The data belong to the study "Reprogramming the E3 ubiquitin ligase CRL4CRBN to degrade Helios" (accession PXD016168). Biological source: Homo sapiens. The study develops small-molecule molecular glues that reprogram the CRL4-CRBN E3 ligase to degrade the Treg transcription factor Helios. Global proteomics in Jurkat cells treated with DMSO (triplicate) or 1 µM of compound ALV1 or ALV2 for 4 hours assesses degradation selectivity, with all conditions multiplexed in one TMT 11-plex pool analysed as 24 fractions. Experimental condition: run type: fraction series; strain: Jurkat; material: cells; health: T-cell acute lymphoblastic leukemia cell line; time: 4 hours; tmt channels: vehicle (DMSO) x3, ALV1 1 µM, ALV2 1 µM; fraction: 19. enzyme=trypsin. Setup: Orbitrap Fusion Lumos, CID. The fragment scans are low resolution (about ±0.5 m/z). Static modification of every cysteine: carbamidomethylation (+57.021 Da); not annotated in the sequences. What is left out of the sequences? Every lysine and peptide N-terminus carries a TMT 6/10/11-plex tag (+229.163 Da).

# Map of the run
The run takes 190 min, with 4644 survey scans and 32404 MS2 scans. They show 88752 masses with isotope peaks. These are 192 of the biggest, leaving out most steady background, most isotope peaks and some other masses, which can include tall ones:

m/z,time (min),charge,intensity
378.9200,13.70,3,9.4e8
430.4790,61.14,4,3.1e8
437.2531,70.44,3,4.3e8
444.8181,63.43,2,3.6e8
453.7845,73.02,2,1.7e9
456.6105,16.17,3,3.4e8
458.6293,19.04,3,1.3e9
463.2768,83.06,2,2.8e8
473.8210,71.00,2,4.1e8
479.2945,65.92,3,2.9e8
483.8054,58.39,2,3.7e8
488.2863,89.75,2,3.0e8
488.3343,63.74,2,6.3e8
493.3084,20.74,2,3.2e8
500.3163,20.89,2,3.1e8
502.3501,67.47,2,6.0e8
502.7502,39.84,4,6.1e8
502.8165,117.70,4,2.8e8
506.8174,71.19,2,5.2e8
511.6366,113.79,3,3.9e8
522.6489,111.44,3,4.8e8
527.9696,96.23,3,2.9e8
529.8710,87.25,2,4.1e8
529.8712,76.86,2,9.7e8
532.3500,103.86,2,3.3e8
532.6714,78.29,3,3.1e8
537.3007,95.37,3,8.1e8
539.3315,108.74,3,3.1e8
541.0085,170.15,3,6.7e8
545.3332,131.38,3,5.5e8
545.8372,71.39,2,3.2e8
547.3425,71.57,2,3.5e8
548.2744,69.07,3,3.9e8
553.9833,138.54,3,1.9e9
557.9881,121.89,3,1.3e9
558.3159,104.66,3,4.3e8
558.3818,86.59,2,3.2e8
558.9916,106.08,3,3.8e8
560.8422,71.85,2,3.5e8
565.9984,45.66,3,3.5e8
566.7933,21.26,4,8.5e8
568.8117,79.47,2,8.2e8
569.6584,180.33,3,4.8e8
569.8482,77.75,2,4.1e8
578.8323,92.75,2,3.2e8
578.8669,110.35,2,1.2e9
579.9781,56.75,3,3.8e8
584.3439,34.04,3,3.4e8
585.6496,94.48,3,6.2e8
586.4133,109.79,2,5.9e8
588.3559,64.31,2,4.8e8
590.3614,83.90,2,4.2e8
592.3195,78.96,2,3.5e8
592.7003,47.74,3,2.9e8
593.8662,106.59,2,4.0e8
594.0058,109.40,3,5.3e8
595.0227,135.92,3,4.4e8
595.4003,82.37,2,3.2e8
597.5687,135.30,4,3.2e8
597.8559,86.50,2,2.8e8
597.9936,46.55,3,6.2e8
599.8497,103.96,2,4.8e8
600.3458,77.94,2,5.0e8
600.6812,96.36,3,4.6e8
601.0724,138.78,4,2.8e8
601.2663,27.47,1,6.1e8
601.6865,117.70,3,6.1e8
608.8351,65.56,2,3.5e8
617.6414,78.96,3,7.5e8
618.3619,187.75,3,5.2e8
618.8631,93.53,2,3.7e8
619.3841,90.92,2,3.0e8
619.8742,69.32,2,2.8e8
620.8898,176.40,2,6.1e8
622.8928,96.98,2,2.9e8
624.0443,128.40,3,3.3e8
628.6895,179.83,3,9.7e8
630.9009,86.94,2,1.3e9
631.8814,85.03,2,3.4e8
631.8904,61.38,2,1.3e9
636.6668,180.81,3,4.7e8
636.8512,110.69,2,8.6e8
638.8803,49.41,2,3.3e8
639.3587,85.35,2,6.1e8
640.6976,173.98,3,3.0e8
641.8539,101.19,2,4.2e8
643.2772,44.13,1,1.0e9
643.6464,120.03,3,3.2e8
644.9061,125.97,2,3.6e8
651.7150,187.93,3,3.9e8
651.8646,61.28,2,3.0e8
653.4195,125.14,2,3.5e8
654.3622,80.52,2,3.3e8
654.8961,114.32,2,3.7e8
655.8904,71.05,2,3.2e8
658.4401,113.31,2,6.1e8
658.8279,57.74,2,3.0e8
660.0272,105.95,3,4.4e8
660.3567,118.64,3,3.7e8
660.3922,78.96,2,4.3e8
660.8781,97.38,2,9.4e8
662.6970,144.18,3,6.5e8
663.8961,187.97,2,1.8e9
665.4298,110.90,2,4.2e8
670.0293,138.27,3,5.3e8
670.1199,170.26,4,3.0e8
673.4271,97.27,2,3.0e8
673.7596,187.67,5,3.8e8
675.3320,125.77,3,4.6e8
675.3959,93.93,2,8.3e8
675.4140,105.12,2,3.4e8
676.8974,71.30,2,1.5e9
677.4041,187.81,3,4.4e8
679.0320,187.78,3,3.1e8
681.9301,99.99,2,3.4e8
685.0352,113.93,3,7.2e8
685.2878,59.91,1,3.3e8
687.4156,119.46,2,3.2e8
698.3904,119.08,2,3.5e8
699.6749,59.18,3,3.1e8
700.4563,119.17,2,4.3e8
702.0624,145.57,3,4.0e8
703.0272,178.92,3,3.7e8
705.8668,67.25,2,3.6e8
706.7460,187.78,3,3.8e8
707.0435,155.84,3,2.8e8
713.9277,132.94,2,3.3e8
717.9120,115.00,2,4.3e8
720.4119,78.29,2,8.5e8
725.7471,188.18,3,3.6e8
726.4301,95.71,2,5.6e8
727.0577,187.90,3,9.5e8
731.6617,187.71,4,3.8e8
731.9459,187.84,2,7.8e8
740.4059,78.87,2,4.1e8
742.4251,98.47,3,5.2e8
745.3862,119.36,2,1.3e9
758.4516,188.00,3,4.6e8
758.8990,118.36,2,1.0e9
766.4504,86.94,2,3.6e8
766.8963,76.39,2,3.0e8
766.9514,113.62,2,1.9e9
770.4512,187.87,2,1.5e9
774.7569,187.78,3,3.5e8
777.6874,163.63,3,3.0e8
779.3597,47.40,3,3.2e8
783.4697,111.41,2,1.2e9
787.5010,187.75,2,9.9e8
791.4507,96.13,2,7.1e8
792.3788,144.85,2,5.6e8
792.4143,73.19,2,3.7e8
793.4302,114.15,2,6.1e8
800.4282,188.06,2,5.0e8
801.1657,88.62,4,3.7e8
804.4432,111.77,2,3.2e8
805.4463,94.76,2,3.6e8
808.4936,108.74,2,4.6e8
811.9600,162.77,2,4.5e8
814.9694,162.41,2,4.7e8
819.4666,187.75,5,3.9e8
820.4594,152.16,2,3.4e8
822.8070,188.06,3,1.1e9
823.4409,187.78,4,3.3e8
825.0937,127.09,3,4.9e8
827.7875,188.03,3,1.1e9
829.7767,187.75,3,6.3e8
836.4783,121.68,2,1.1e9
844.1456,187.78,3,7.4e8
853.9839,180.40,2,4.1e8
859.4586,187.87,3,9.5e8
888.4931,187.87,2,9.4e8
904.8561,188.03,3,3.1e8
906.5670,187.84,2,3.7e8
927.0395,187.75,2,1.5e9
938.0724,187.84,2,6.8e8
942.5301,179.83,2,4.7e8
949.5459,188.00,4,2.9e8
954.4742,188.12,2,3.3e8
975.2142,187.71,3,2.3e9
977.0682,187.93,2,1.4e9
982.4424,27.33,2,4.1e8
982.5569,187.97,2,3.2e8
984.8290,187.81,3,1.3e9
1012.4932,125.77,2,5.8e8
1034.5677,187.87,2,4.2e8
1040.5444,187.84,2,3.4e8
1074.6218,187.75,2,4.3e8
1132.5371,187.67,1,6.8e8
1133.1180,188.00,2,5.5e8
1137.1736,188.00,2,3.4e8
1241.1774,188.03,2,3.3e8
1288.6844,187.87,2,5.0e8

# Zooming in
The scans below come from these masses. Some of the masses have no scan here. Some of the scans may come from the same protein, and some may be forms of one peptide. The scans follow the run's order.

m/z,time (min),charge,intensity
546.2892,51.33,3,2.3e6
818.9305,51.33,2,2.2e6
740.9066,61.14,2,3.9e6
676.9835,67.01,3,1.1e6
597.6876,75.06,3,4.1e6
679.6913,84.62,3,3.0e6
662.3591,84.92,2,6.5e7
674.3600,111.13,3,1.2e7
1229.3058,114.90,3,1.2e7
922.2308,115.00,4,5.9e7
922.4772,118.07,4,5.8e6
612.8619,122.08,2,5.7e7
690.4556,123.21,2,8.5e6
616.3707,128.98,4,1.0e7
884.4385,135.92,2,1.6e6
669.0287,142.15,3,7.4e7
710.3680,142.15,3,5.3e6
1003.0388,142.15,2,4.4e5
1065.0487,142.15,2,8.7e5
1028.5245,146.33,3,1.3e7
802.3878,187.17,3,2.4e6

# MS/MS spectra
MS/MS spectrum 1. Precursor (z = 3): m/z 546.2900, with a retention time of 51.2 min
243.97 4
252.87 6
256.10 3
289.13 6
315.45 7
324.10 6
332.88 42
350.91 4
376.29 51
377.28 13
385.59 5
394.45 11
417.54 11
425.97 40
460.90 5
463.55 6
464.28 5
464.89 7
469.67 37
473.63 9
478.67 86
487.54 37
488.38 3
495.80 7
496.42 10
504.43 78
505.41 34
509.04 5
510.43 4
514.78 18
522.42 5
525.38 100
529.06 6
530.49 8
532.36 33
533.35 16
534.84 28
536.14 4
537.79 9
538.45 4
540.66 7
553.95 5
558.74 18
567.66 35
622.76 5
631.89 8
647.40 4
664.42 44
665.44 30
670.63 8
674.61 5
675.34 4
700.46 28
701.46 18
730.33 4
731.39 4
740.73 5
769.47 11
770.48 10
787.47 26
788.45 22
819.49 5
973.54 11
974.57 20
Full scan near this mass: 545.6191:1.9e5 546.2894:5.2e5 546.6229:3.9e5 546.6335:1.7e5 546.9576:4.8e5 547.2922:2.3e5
Candidate sequences:
1. SSGAPASWCQK | very high, 99%
Protein: Probable ATP-dependent RNA helicase DHX40 (DHX40, Q8IX18)
Matched peaks:
243.97 4 n/a
252.87 6 y2++
256.10 3 n/a
289.13 6 n/a
315.45 7 n/a
324.10 6 n/a
332.88 42 y3++
350.91 4 b6++
376.29 51 y1
377.28 13 y1 13C
385.59 5 n/a
394.45 11 b7++
417.54 11 n/a
425.97 40 y4++
460.90 5 n/a
463.55 6 n/a
464.28 5 n/a
464.89 7 n/a
469.67 37 y5++
473.63 9 n/a
478.67 86 n/a
487.54 37 b8++
488.38 3 n/a
495.80 7 n/a
496.42 10 n/a
504.43 78 y2
505.41 34 y2 13C
509.04 5 n/a
510.43 4 n/a
514.78 18 n/a
522.42 5 n/a
525.38 100 n/a
529.06 6 n/a
530.49 8 n/a
532.36 33 b4
533.35 16 b4 13C
534.84 28 n/a
536.14 4 n/a
537.79 9 n/a
538.45 4 n/a
540.66 7 n/a
553.95 5 n/a
558.74 18 n/a
567.66 35 b9++
622.76 5 n/a
631.89 8 n/a
647.40 4 y3-NH3
664.42 44 y3
665.44 30 n/a
670.63 8 n/a
674.61 5 n/a
675.34 4 n/a
700.46 28 b6
701.46 18 n/a
730.33 4 n/a
731.39 4 n/a
740.73 5 n/a
769.47 11 b7-H2O
770.48 10 n/a
787.47 26 b7
788.45 22 n/a
819.49 5 n/a
973.54 11 b8
974.57 20 n/a

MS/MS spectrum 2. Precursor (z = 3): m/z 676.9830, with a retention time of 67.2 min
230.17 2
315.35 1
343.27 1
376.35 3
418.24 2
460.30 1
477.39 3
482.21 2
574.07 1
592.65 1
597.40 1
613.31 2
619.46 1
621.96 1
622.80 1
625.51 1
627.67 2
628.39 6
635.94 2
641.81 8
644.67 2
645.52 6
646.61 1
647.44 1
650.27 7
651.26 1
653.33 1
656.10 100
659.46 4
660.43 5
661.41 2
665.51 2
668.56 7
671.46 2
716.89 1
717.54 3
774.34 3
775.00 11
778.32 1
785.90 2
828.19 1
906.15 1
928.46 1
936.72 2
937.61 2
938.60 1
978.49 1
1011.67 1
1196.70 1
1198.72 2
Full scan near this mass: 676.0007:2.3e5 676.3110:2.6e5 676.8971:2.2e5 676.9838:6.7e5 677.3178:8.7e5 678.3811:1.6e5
Candidate sequences: unidentified

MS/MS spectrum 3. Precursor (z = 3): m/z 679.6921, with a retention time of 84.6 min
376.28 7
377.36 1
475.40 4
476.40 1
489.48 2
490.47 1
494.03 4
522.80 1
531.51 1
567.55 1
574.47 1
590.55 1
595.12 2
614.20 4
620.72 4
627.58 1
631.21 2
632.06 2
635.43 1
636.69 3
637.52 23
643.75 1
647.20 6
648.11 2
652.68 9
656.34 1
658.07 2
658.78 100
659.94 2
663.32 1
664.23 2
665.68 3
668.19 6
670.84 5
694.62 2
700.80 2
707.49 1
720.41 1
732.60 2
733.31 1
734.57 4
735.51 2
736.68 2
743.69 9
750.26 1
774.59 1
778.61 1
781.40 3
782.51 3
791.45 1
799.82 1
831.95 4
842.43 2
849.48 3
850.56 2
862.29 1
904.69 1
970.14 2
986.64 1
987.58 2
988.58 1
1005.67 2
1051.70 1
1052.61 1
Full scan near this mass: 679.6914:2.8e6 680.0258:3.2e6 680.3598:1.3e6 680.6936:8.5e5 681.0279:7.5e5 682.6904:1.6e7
Candidate sequences:
1. M(ox)LTEAIM(ox)HDCVVK | very high, 99%
Protein: Eukaryotic translation initiation factor 4 gamma 1 (EIF4G1, Q04637) (or a close relative)
Matched peaks:
376.28 7 y1
377.36 1 y1 13C
475.40 4 y2
476.40 1 y2 13C
489.48 2 n/a
490.47 1 n/a
494.03 4 y6++
522.80 1 n/a
531.51 1 n/a
567.55 1 n/a
574.47 1 n/a
590.55 1 n/a
595.12 2 n/a
614.20 4 n/a
620.72 4 n/a
627.58 1 n/a
631.21 2 n/a
632.06 2 n/a
635.43 1 n/a
636.69 3 n/a
637.52 23 n/a
643.75 1 n/a
647.20 6 n/a
648.11 2 n/a
652.68 9 b9++
656.34 1 n/a
658.07 2 n/a
658.78 100 n/a
659.94 2 n/a
663.32 1 n/a
664.23 2 n/a
665.68 3 n/a
668.19 6 n/a
670.84 5 n/a
694.62 2 n/a
700.80 2 n/a
707.49 1 n/a
720.41 1 n/a
732.60 2 b10++
733.31 1 n/a
734.57 4 y4
735.51 2 y4 13C
736.68 2 n/a
743.69 9 n/a
750.26 1 n/a
774.59 1 n/a
778.61 1 n/a
781.40 3 n/a
782.51 3 n/a
791.45 1 n/a
799.82 1 n/a
831.95 4 n/a
842.43 2 n/a
849.48 3 y5
850.56 2 n/a
862.29 1 n/a
904.69 1 n/a
970.14 2 n/a
986.64 1 n/a
987.58 2 n/a
988.58 1 n/a
1005.67 2 n/a
1051.70 1 n/a
1052.61 1 n/a

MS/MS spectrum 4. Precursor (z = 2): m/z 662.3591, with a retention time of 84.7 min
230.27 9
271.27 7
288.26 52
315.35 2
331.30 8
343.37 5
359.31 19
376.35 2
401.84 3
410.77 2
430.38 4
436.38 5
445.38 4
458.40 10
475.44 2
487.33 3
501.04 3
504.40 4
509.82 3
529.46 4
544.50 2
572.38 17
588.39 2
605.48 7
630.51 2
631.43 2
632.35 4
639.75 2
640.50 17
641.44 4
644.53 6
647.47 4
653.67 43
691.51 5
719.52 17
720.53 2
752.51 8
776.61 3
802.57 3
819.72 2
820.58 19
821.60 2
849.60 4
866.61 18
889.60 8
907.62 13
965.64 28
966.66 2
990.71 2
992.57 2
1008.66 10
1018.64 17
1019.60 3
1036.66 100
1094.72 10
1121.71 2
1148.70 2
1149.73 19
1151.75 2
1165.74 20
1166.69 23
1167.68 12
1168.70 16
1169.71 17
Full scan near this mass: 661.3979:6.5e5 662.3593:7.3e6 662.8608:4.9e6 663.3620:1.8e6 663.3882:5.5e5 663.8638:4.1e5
Candidate sequences:
1. EVNFTSELR | very high, 99%
Protein: Targeting protein for Xklp2 (TPX2, Q9ULW0)
Matched peaks:
230.27 9 n/a
271.27 7 y2-NH3
288.26 52 y2
315.35 2 n/a
331.30 8 a1
343.37 5 n/a
359.31 19 b1
376.35 2 n/a
401.84 3 n/a
410.77 2 n/a
430.38 4 a2
436.38 5 n/a
445.38 4 n/a
458.40 10 b2
475.44 2 n/a
487.33 3 y4-NH3
501.04 3 n/a
504.40 4 y4
509.82 3 n/a
529.46 4 n/a
544.50 2 a3
572.38 17 b3
588.39 2 y5-NH3
605.48 7 y5
630.51 2 n/a
631.43 2 n/a
632.35 4 n/a
639.75 2 n/a
640.50 17 n/a
641.44 4 n/a
644.53 6 n/a
647.47 4 n/a
653.67 43 precursor-H2O++
691.51 5 a4
719.52 17 b4
720.53 2 b4 13C
752.51 8 y6
776.61 3 n/a
802.57 3 b5-H2O
819.72 2 n/a
820.58 19 b5
821.60 2 b5 13C
849.60 4 y7-NH3
866.61 18 y7
889.60 8 b6-H2O
907.62 13 b6
965.64 28 y8
966.66 2 y8 13C
990.71 2 n/a
992.57 2 n/a
1008.66 10 a7
1018.64 17 b7-H2O
1019.60 3 n/a
1036.66 100 b7
1094.72 10 n/a
1121.71 2 n/a
1148.70 2 n/a
1149.73 19 b8
1151.75 2 n/a
1165.74 20 n/a
1166.69 23 n/a
1167.68 12 n/a
1168.70 16 n/a
1169.71 17 n/a

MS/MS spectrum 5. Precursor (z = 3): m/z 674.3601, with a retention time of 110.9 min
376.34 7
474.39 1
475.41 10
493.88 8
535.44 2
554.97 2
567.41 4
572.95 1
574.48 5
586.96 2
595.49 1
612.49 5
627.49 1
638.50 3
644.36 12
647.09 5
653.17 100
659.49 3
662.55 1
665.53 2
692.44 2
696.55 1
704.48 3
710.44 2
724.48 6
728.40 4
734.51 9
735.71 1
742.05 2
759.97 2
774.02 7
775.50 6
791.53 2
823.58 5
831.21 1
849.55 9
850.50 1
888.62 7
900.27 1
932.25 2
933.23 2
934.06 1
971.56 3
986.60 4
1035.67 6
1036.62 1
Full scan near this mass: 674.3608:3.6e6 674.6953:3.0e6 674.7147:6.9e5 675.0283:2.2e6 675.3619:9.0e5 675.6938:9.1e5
Relative to scan 3, the neutral mass is about 16.00 Da lighter. Recurring here: scan 3's y1, y2, y4, y5 and y6++. Moved by the same mass, divided by the ion's charge: that scan's b9++ to 644.36.
Candidate sequences:
1. MLTEAIM(ox)HDCVVK | very high, 99%
Protein: Eukaryotic translation initiation factor 4 gamma 1 (EIF4G1, Q04637) (or a close relative)
Matched peaks:
376.34 7 y1
474.39 1 n/a
475.41 10 y2
493.88 8 y6++
535.44 2 n/a
554.97 2 n/a
567.41 4 y7++
572.95 1 n/a
574.48 5 y3
586.96 2 n/a
595.49 1 n/a
612.49 5 n/a
627.49 1 n/a
638.50 3 n/a
644.36 12 b9++
647.09 5 n/a
653.17 100 n/a
659.49 3 y9++
662.55 1 n/a
665.53 2 n/a
692.44 2 n/a
696.55 1 n/a
704.48 3 b4
710.44 2 n/a
724.48 6 n/a
728.40 4 n/a
734.51 9 y4
735.71 1 y4 13C
742.05 2 n/a
759.97 2 n/a
774.02 7 b11++
775.50 6 b5
791.53 2 n/a
823.58 5 b12++
831.21 1 n/a
849.55 9 y5
850.50 1 y5 13C
888.62 7 b6
900.27 1 n/a
932.25 2 n/a
933.23 2 n/a
934.06 1 n/a
971.56 3 n/a
986.60 4 y6
1035.67 6 b7
1036.62 1 b7 13C

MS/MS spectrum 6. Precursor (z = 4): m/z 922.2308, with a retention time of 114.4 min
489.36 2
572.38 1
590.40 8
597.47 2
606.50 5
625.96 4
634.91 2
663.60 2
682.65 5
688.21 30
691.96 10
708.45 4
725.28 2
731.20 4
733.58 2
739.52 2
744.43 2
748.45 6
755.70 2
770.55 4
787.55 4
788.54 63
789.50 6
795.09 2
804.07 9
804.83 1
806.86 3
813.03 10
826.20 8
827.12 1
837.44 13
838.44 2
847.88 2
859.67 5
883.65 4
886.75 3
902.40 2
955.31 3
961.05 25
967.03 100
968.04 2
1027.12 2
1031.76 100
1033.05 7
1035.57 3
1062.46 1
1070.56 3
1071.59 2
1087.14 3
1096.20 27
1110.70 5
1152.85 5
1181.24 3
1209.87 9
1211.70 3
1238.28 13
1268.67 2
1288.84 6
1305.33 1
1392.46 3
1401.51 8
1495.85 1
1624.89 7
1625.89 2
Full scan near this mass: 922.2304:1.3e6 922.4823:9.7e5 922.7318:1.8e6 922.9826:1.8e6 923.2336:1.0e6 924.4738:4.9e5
Candidate sequences:
1. TASTPTPPQTGGGLEPQANGETPQVAVIVRPDDR | high, 90%
Protein: Eukaryotic translation initiation factor 4 gamma 1 (EIF4G1, Q04637)
Matched peaks:
489.36 2 b3
572.38 1 n/a
590.40 8 b4
597.47 2 n/a
606.50 5 n/a
625.96 4 n/a
634.91 2 n/a
663.60 2 n/a
682.65 5 n/a
688.21 30 y19+++
691.96 10 b13++
708.45 4 n/a
725.28 2 n/a
731.20 4 n/a
733.58 2 n/a
739.52 2 y6-H2O
744.43 2 n/a
748.45 6 n/a
755.70 2 n/a
770.55 4 b6-H2O
787.55 4 n/a
788.54 63 b6
789.50 6 b6 13C
795.09 2 n/a
804.07 9 n/a
804.83 1 n/a
806.86 3 n/a
813.03 10 b15++
826.20 8 n/a
827.12 1 n/a
837.44 13 n/a
838.44 2 n/a
847.88 2 n/a
859.67 5 y25+++
883.65 4 y16++
886.75 3 n/a
902.40 2 n/a
955.31 3 n/a
961.05 25 b18++
967.03 100 y28+++
968.04 2 n/a
1027.12 2 n/a
1031.76 100 y19++
1033.05 7 y30+++
1035.57 3 n/a
1062.46 1 n/a
1070.56 3 n/a
1071.59 2 n/a
1087.14 3 y20-H2O++
1096.20 27 y20++
1110.70 5 b9
1152.85 5 n/a
1181.24 3 y22++
1209.87 9 y23++
1211.70 3 b10
1238.28 13 y24++
1268.67 2 n/a
1288.84 6 y25++
1305.33 1 n/a
1392.46 3 n/a
1401.51 8 y27++
1495.85 1 n/a
1624.89 7 b15
1625.89 2 b15 13C

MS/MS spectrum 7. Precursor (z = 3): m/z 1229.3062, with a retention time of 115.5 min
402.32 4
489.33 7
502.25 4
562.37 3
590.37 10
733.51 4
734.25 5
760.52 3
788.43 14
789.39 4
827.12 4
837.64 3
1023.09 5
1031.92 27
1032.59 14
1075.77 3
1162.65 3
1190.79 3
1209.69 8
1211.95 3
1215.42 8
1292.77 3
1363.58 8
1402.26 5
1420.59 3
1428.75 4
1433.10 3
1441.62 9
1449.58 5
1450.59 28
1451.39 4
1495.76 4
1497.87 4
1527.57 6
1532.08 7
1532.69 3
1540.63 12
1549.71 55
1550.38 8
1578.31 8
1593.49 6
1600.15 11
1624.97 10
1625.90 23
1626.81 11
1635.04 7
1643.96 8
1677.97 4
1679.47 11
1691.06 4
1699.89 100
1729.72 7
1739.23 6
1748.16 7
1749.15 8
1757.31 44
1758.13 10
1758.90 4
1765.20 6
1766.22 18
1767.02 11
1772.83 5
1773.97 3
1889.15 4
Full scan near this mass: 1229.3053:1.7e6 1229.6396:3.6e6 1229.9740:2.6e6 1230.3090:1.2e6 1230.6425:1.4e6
The same neutral mass as scan 6, at another charge. Recurring here: scan 6's b3, b4, b6, b15, y19++ and y23++.
Candidate sequences:
1. TASTPTPPQTGGGLEPQANGETPQVAVIVRPDDR | high, 90%
Protein: Eukaryotic translation initiation factor 4 gamma 1 (EIF4G1, Q04637)
Matched peaks:
402.32 4 b2
489.33 7 b3
502.25 4 y4
562.37 3 a4
590.37 10 b4
733.51 4 y13++
734.25 5 n/a
760.52 3 a6
788.43 14 b6
789.39 4 b6 13C
827.12 4 n/a
837.64 3 n/a
1023.09 5 n/a
1031.92 27 y19++
1032.59 14 n/a
1075.77 3 n/a
1162.65 3 n/a
1190.79 3 n/a
1209.69 8 y23++
1211.95 3 n/a
1215.42 8 n/a
1292.77 3 n/a
1363.58 8 n/a
1402.26 5 n/a
1420.59 3 n/a
1428.75 4 n/a
1433.10 3 n/a
1441.62 9 y28-NH3++
1449.58 5 n/a
1450.59 28 n/a
1451.39 4 n/a
1495.76 4 b14
1497.87 4 n/a
1527.57 6 n/a
1532.08 7 n/a
1532.69 3 n/a
1540.63 12 n/a
1549.71 55 n/a
1550.38 8 n/a
1578.31 8 n/a
1593.49 6 n/a
1600.15 11 n/a
1624.97 10 b15
1625.90 23 n/a
1626.81 11 n/a
1635.04 7 n/a
1643.96 8 n/a
1677.97 4 n/a
1679.47 11 n/a
1691.06 4 n/a
1699.89 100 n/a
1729.72 7 n/a
1739.23 6 n/a
1748.16 7 n/a
1749.15 8 n/a
1757.31 44 n/a
1758.13 10 n/a
1758.90 4 n/a
1765.20 6 n/a
1766.22 18 y16
1767.02 11 n/a
1772.83 5 n/a
1773.97 3 n/a
1889.15 4 n/a

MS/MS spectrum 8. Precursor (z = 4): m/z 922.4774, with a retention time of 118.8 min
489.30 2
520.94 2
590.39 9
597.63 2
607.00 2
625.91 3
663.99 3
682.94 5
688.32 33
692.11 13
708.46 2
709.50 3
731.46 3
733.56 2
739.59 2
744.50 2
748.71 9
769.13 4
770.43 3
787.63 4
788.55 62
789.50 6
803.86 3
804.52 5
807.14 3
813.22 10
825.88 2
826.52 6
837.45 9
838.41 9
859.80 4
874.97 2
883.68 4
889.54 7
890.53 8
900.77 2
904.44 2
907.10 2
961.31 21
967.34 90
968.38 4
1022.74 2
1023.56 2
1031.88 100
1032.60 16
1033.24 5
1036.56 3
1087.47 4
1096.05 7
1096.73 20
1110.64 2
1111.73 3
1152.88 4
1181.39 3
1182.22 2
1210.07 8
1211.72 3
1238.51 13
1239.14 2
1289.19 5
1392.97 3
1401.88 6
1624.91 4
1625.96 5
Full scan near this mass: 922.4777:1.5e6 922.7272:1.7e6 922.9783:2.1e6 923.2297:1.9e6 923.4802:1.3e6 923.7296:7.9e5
Relative to scan 7, this peptide measures about 0.98 Da heavier. Shared peaks include scan 7's b3, b4, b6, b15, y13++, y19++ and y23++.
Candidate sequences:
1. TASTPTPPQTGGGLEPQAN(deam)GETPQVAVIVRPDDR | high, 85%
2. TASTPTPPQTGGGLEPQ(deam)ANGETPQVAVIVRPDDR | very low, 10%
Protein: Eukaryotic translation initiation factor 4 gamma 1 (EIF4G1, Q04637)
Matched peaks under the best match:
489.30 2 b3
520.94 2 n/a
590.39 9 b4
597.63 2 n/a
607.00 2 n/a
625.91 3 n/a
663.99 3 n/a
682.94 5 n/a
688.32 33 y19+++
692.11 13 b13++
708.46 2 n/a
709.50 3 n/a
731.46 3 n/a
733.56 2 y13++
739.59 2 n/a
744.50 2 n/a
748.71 9 b14++
769.13 4 n/a
770.43 3 b6-H2O
787.63 4 n/a
788.55 62 b6
789.50 6 b6 13C
803.86 3 n/a
804.52 5 n/a
807.14 3 n/a
813.22 10 b15++
825.88 2 n/a
826.52 6 n/a
837.45 9 n/a
838.41 9 n/a
859.80 4 n/a
874.97 2 n/a
883.68 4 n/a
889.54 7 n/a
890.53 8 n/a
900.77 2 n/a
904.44 2 n/a
907.10 2 n/a
961.31 21 b18++ or y28-H2O+++
967.34 90 y28+++
968.38 4 n/a
1022.74 2 n/a
1023.56 2 n/a
1031.88 100 y19++
1032.60 16 n/a
1033.24 5 n/a
1036.56 3 n/a
1087.47 4 n/a
1096.05 7 n/a
1096.73 20 y20++
1110.64 2 b9
1111.73 3 b21++
1152.88 4 n/a
1181.39 3 n/a
1182.22 2 n/a
1210.07 8 y23++
1211.72 3 b10
1238.51 13 y24++
1239.14 2 n/a
1289.19 5 y25++
1392.97 3 n/a
1401.88 6 y27++
1624.91 4 b15
1625.96 5 n/a

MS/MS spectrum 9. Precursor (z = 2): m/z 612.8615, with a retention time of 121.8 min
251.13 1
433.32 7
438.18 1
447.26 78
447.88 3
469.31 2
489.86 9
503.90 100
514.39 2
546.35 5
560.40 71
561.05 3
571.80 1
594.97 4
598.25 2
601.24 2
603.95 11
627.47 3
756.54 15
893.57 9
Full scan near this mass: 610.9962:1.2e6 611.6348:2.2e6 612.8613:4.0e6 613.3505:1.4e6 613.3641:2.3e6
Candidate sequences:
1. QGVLEHILS | very high, 99%
Protein: DNA replication complex GINS protein PSF1 (GINS1, Q14691)
Matched peaks:
251.13 1 n/a
433.32 7 n/a
438.18 1 n/a
447.26 78 b6++
447.88 3 n/a
469.31 2 y4
489.86 9 n/a
503.90 100 b7++
514.39 2 b3
546.35 5 n/a
560.40 71 b8++
561.05 3 n/a
571.80 1 n/a
594.97 4 n/a
598.25 2 n/a
601.24 2 n/a
603.95 11 precursor-H2O++
627.47 3 b4
756.54 15 b5
893.57 9 b6

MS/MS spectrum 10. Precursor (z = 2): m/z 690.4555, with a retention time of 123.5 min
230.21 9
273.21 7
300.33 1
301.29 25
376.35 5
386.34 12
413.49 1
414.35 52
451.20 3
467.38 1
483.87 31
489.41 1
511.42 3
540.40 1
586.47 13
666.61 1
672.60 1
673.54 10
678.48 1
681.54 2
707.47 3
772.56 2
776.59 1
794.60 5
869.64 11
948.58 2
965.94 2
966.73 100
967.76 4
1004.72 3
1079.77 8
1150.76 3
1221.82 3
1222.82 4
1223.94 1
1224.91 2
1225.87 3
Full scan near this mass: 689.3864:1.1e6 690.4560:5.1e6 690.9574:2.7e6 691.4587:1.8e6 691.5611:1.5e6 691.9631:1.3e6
Candidate sequences:
1. ALPPVSPLK | very high, 99%
Protein: Eukaryotic translation initiation factor 4 gamma 1 (EIF4G1, Q04637)
Matched peaks:
230.21 9 n/a
273.21 7 a1
300.33 1 n/a
301.29 25 b1
376.35 5 y1
386.34 12 a2
413.49 1 n/a
414.35 52 b2
451.20 3 n/a
467.38 1 n/a
483.87 31 y7++
489.41 1 y2
511.42 3 b3
540.40 1 n/a
586.47 13 y3
666.61 1 n/a
672.60 1 n/a
673.54 10 y4
678.48 1 n/a
681.54 2 precursor-H2O++
707.47 3 b5
772.56 2 y5
776.59 1 b6-H2O
794.60 5 b6
869.64 11 y6
948.58 2 y7-H2O
965.94 2 n/a
966.73 100 y7
967.76 4 y7 13C
1004.72 3 b8
1079.77 8 y8
1150.76 3 n/a
1221.82 3 n/a
1222.82 4 n/a
1223.94 1 n/a
1224.91 2 n/a
1225.87 3 n/a

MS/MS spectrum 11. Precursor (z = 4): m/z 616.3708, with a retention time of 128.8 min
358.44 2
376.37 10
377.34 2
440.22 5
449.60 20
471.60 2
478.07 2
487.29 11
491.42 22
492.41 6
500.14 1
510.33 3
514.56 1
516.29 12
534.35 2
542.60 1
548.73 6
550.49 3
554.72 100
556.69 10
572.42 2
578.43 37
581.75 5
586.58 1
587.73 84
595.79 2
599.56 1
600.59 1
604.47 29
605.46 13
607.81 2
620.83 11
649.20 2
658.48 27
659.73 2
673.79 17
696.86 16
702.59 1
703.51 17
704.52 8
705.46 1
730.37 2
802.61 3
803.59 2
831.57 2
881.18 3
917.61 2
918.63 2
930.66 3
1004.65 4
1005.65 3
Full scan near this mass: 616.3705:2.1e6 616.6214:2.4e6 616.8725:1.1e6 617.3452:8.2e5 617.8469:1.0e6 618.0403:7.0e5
Candidate sequences:
1. QKPEGLPHISDVVLDK | very high, 99%
Protein: Eukaryotic translation initiation factor 4 gamma 1 (EIF4G1, Q04637)
Matched peaks:
358.44 2 n/a
376.37 10 y1
377.34 2 y1 13C
440.22 5 n/a
449.60 20 b8+++
471.60 2 n/a
478.07 2 n/a
487.29 11 b9+++
491.42 22 y2
492.41 6 y2 13C
500.14 1 n/a
510.33 3 n/a
514.56 1 n/a
516.29 12 b10+++
534.35 2 n/a
542.60 1 n/a
548.73 6 n/a
550.49 3 y8-H2O++
554.72 100 b11+++
556.69 10 b6++
572.42 2 n/a
578.43 37 n/a
581.75 5 n/a
586.58 1 n/a
587.73 84 b12+++
595.79 2 n/a
599.56 1 n/a
600.59 1 n/a
604.47 29 y3
605.46 13 y3 13C
607.81 2 n/a
620.83 11 b13+++
649.20 2 n/a
658.48 27 b14+++
659.73 2 n/a
673.79 17 b8++
696.86 16 n/a
702.59 1 n/a
703.51 17 y4
704.52 8 y4 13C
705.46 1 n/a
730.37 2 n/a
802.61 3 y5
803.59 2 y5 13C
831.57 2 n/a
881.18 3 n/a
917.61 2 y6
918.63 2 y6 13C
930.66 3 n/a
1004.65 4 y7
1005.65 3 y7 13C

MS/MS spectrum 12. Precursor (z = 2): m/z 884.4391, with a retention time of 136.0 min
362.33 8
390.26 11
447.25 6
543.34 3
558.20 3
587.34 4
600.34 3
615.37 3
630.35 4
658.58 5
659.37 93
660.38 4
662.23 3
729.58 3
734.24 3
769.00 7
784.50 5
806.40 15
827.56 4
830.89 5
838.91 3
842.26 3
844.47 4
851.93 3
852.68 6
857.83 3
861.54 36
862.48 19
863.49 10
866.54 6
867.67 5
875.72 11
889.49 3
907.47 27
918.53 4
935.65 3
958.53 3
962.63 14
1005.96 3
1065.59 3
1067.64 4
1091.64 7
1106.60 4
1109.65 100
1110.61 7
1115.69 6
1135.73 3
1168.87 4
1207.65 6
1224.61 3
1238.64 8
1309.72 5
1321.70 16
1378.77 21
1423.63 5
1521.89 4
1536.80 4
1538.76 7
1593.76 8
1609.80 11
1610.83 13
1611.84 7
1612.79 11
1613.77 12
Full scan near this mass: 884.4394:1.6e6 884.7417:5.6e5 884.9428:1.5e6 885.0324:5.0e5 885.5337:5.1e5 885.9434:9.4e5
Candidate sequences:
1. CGPDFTPSFANLGR | very high, 99%
Protein: Eukaryotic translation initiation factor 4 gamma 1 (EIF4G1, Q04637)
Matched peaks:
362.33 8 a1
390.26 11 b1
447.25 6 b2
543.34 3 n/a
558.20 3 n/a
587.34 4 n/a
600.34 3 n/a
615.37 3 n/a
630.35 4 n/a
658.58 5 n/a
659.37 93 b4
660.38 4 n/a
662.23 3 n/a
729.58 3 n/a
734.24 3 n/a
769.00 7 n/a
784.50 5 n/a
806.40 15 b5
827.56 4 n/a
830.89 5 n/a
838.91 3 n/a
842.26 3 n/a
844.47 4 y8-NH3
851.93 3 n/a
852.68 6 n/a
857.83 3 n/a
861.54 36 y8
862.48 19 y8 13C
863.49 10 n/a
866.54 6 n/a
867.67 5 n/a
875.72 11 precursor-H2O++
889.49 3 b6-H2O
907.47 27 b6
918.53 4 n/a
935.65 3 n/a
958.53 3 n/a
962.63 14 y9
1005.96 3 n/a
1065.59 3 n/a
1067.64 4 n/a
1091.64 7 n/a
1106.60 4 n/a
1109.65 100 y10
1110.61 7 y10 13C
1115.69 6 n/a
1135.73 3 n/a
1168.87 4 n/a
1207.65 6 y11-NH3
1224.61 3 y11
1238.64 8 b9
1309.72 5 b10
1321.70 16 y12
1378.77 21 y13
1423.63 5 b11
1521.89 4 n/a
1536.80 4 b12
1538.76 7 n/a
1593.76 8 b13
1609.80 11 n/a
1610.83 13 n/a
1611.84 7 n/a
1612.79 11 n/a
1613.77 12 n/a

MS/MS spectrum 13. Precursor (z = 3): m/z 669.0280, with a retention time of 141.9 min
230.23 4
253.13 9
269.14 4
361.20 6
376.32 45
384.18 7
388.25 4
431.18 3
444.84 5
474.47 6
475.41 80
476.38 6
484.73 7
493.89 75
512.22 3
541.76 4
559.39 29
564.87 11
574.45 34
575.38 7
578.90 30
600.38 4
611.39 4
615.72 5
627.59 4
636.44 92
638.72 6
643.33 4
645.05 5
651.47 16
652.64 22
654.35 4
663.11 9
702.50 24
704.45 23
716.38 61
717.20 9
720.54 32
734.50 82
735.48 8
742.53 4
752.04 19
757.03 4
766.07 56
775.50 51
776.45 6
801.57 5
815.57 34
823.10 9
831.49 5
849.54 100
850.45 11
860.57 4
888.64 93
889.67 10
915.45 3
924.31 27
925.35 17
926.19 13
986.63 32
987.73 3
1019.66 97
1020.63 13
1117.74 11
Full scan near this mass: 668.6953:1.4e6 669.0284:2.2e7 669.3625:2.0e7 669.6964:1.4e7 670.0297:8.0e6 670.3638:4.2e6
Compared with scan 5, this peptide measures about 16.00 Da lighter. Shared peaks include scan 5's b6, y1, y2, y3, y4, y5, y6 and y6++. Moved by the same mass, divided by the ion's charge: that scan's b7 to 1019.66, b9++ to 636.44, b11++ to 766.07, b12++ to 815.57, y7++ to 559.39.
Candidate sequences:
1. MLTEAIMHDCVVK | very high, 99%
Protein: Eukaryotic translation initiation factor 4 gamma 1 (EIF4G1, Q04637) (or a close relative)
Matched peaks:
230.23 4 n/a
253.13 9 n/a
269.14 4 n/a
361.20 6 b1
376.32 45 y1
384.18 7 n/a
388.25 4 n/a
431.18 3 n/a
444.84 5 b6++
474.47 6 b2
475.41 80 y2
476.38 6 y2 13C
484.73 7 n/a
493.89 75 y6++
512.22 3 n/a
541.76 4 n/a
559.39 29 y7++
564.87 11 n/a
574.45 34 y3
575.38 7 n/a
578.90 30 b8++
600.38 4 n/a
611.39 4 n/a
615.72 5 n/a
627.59 4 n/a
636.44 92 b9++
638.72 6 n/a
643.33 4 n/a
645.05 5 n/a
651.47 16 y9++
652.64 22 n/a
654.35 4 n/a
663.11 9 precursor-H2O+++
702.50 24 n/a
704.45 23 b4
716.38 61 n/a
717.20 9 n/a
720.54 32 n/a
734.50 82 y4
735.48 8 y4 13C
742.53 4 n/a
752.04 19 n/a
757.03 4 b11-H2O++
766.07 56 b11++
775.50 51 b5
776.45 6 b5 13C
801.57 5 n/a
815.57 34 b12++
823.10 9 y12++
831.49 5 y5-H2O
849.54 100 y5
850.45 11 y5 13C
860.57 4 n/a
888.64 93 b6
889.67 10 b6 13C
915.45 3 n/a
924.31 27 n/a
925.35 17 n/a
926.19 13 n/a
986.63 32 y6
987.73 3 y6 13C
1019.66 97 b7
1020.63 13 b7 13C
1117.74 11 y7

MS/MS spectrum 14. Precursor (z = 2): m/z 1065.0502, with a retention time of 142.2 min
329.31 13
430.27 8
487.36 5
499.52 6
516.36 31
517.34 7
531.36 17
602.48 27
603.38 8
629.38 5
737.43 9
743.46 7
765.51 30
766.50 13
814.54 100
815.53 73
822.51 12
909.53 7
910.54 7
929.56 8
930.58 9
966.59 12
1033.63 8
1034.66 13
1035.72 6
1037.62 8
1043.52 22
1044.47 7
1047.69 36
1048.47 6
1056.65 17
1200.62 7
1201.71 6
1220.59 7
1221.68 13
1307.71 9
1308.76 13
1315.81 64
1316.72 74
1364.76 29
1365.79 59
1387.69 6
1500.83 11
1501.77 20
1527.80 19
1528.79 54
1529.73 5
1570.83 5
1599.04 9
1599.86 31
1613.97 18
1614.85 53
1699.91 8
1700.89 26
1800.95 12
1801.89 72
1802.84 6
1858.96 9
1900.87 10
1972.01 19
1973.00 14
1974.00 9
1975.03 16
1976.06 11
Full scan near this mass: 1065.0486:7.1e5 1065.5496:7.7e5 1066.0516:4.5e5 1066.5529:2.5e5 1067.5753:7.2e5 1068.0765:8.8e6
Candidate sequences:
1. VTTAYGSYQDANIPFPR | very high, 99%
Protein: GATOR2 complex protein WDR59 (WDR59, Q6PJI9)
Matched peaks:
329.31 13 b1
430.27 8 b2
487.36 5 n/a
499.52 6 n/a
516.36 31 y4
517.34 7 y4 13C
531.36 17 b3
602.48 27 b4
603.38 8 b4 13C
629.38 5 y5
737.43 9 a5
743.46 7 y6
765.51 30 b5
766.50 13 b5 13C
814.54 100 y7
815.53 73 n/a
822.51 12 b6
909.53 7 b7
910.54 7 n/a
929.56 8 y8
930.58 9 n/a
966.59 12 n/a
1033.63 8 n/a
1034.66 13 n/a
1035.72 6 n/a
1037.62 8 n/a
1043.52 22 n/a
1044.47 7 n/a
1047.69 36 n/a
1048.47 6 n/a
1056.65 17 n/a
1200.62 7 b9
1201.71 6 b9 13C
1220.59 7 y10
1221.68 13 n/a
1307.71 9 y11
1308.76 13 n/a
1315.81 64 b10
1316.72 74 n/a
1364.76 29 y12
1365.79 59 n/a
1387.69 6 n/a
1500.83 11 b12
1501.77 20 n/a
1527.80 19 y13
1528.79 54 n/a
1529.73 5 n/a
1570.83 5 n/a
1599.04 9 n/a
1599.86 31 n/a
1613.97 18 b13
1614.85 53 n/a
1699.91 8 y15
1700.89 26 n/a
1800.95 12 y16
1801.89 72 n/a
1802.84 6 n/a
1858.96 9 n/a
1900.87 10 n/a
1972.01 19 n/a
1973.00 14 n/a
1974.00 9 n/a
1975.03 16 n/a
1976.06 11 n/a

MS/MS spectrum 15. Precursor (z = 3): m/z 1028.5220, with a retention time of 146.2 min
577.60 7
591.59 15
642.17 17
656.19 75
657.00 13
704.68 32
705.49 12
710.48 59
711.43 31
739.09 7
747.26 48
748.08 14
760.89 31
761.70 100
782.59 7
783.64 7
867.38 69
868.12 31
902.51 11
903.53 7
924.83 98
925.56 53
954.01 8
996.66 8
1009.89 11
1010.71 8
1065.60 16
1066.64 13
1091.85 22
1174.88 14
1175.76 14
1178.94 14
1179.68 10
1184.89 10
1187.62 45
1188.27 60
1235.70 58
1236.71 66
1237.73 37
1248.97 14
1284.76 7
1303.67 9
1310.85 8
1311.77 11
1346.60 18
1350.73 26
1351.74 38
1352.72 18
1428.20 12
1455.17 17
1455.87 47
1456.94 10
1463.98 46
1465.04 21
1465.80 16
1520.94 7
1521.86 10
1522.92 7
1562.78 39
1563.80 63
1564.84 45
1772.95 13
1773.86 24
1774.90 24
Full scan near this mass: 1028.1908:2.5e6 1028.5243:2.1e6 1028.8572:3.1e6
Candidate sequences:
1. YTTDN(deam)KEPIPDDGIYWQANLDR | moderate, 80%
Protein: DNA-directed RNA polymerase III subunit RPC3 (POLR3C, Q9BUI4), if the peptide is right
Matched peaks:
577.60 7 n/a
591.59 15 n/a
642.17 17 n/a
656.19 75 n/a
657.00 13 n/a
704.68 32 n/a
705.49 12 n/a
710.48 59 b4
711.43 31 b4 13C
739.09 7 n/a
747.26 48 n/a
748.08 14 n/a
760.89 31 n/a
761.70 100 b9++
782.59 7 n/a
783.64 7 n/a
867.38 69 b11++
868.12 31 n/a
902.51 11 y7
903.53 7 y7 13C
924.83 98 b12++
925.56 53 n/a
954.01 8 n/a
996.66 8 n/a
1009.89 11 b14++
1010.71 8 n/a
1065.60 16 y8
1066.64 13 y8 13C
1091.85 22 b15++
1174.88 14 n/a
1175.76 14 n/a
1178.94 14 y18-H2O++ or y9
1179.68 10 n/a
1184.89 10 b16++
1187.62 45 y18++
1188.27 60 n/a
1235.70 58 y10
1236.71 66 n/a
1237.73 37 n/a
1248.97 14 b17++
1284.76 7 n/a
1303.67 9 n/a
1310.85 8 n/a
1311.77 11 b7
1346.60 18 y21++
1350.73 26 y11
1351.74 38 n/a
1352.72 18 n/a
1428.20 12 n/a
1455.17 17 b21++
1455.87 47 n/a
1456.94 10 n/a
1463.98 46 n/a
1465.04 21 n/a
1465.80 16 n/a
1520.94 7 n/a
1521.86 10 b9
1522.92 7 b9 13C
1562.78 39 y13
1563.80 63 n/a
1564.84 45 n/a
1772.95 13 y15
1773.86 24 n/a
1774.90 24 n/a

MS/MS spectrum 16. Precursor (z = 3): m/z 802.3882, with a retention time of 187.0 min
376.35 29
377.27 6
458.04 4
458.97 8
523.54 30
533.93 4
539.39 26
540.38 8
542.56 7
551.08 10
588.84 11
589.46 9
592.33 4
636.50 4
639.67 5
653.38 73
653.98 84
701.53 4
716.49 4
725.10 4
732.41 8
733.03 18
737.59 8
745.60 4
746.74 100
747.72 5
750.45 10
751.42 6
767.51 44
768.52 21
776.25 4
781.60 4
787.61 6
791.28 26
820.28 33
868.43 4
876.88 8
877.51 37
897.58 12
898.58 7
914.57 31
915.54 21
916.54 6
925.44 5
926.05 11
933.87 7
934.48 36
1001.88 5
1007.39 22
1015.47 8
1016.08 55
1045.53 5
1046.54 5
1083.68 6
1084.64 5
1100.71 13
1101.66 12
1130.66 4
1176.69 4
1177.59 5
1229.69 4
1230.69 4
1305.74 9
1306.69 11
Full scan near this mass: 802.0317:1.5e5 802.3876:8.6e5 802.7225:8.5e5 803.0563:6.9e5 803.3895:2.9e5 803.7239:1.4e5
Candidate sequences:
1. FHMAAEEMEWFNNYK | very high, 99%
Protein: DNA replication complex GINS protein PSF1 (GINS1, Q14691)
Matched peaks:
376.35 29 y1
377.27 6 n/a
458.04 4 n/a
458.97 8 b6++
523.54 30 b7++
533.93 4 n/a
539.39 26 y2
540.38 8 y2 13C
542.56 7 n/a
551.08 10 y6++
588.84 11 b8++
589.46 9 n/a
592.33 4 n/a
636.50 4 y3-NH3
639.67 5 n/a
653.38 73 y3 or b9++
653.98 84 n/a
701.53 4 n/a
716.49 4 b4
725.10 4 n/a
732.41 8 n/a
733.03 18 n/a
737.59 8 n/a
745.60 4 y9++
746.74 100 b10++
747.72 5 n/a
750.45 10 y4-NH3
751.42 6 y4-NH3 13C
767.51 44 y4
768.52 21 y4 13C
776.25 4 n/a
781.60 4 n/a
787.61 6 b5
791.28 26 n/a
820.28 33 b11++
868.43 4 n/a
876.88 8 b12++
877.51 37 n/a
897.58 12 y5-NH3
898.58 7 n/a
914.57 31 y5
915.54 21 y5 13C
916.54 6 n/a
925.44 5 n/a
926.05 11 n/a
933.87 7 n/a
934.48 36 n/a
1001.88 5 n/a
1007.39 22 n/a
1015.47 8 n/a
1016.08 55 n/a
1045.53 5 b7
1046.54 5 n/a
1083.68 6 y6-NH3
1084.64 5 n/a
1100.71 13 y6
1101.66 12 n/a
1130.66 4 n/a
1176.69 4 b8
1177.59 5 n/a
1229.69 4 y7
1230.69 4 n/a
1305.74 9 b9
1306.69 11 n/a

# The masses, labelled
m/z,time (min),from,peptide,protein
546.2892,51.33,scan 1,SSGAPASWCQK,DHX40
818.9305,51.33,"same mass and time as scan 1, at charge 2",SSGAPASWCQK,DHX40
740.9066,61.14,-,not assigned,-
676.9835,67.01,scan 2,not assigned,-
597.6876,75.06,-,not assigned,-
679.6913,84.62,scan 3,M(ox)LTEAIM(ox)HDCVVK,EIF4G1 (or a close relative)
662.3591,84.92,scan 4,EVNFTSELR,TPX2
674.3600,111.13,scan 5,MLTEAIM(ox)HDCVVK,EIF4G1 (or a close relative)
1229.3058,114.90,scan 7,TASTPTPPQTGGGLEPQANGETPQVAVIVRPDDR,EIF4G1
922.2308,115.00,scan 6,TASTPTPPQTGGGLEPQANGETPQVAVIVRPDDR,EIF4G1
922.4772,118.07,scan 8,TASTPTPPQTGGGLEPQAN(deam)GETPQVAVIVRPDDR (site uncertain),EIF4G1
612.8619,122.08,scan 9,QGVLEHILS,GINS1
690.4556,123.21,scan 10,ALPPVSPLK,EIF4G1
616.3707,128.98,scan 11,QKPEGLPHISDVVLDK,EIF4G1
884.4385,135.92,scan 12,CGPDFTPSFANLGR,EIF4G1
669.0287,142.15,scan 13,MLTEAIMHDCVVK,EIF4G1 (or a close relative)
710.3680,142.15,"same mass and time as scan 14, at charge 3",VTTAYGSYQDANIPFPR,WDR59
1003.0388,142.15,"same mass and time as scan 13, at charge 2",MLTEAIMHDCVVK,EIF4G1 (or a close relative)
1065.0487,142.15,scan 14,VTTAYGSYQDANIPFPR,WDR59
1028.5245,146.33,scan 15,YTTDN(deam)KEPIPDDGIYWQANLDR (uncertain),"POLR3C, if the peptide is right"
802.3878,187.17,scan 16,FHMAAEEMEWFNNYK,GINS1

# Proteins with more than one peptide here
- Scans 3, 5, 6, 7, 8, 10, 11, 12 and 13: 5 peptides of Eukaryotic translation initiation factor 4 gamma 1 (EIF4G1, Q04637). These scans cover residues 202-235, 628-643, 662-675, 910-922 and 1226-1234 of its 1599 residues. 1 of the peptides could also come from a close relative.
- Scans 9 and 16: 2 peptides of DNA replication complex GINS protein PSF1 (GINS1, Q14691). These scans cover residues 104-118 and 188-196 of its 196 residues.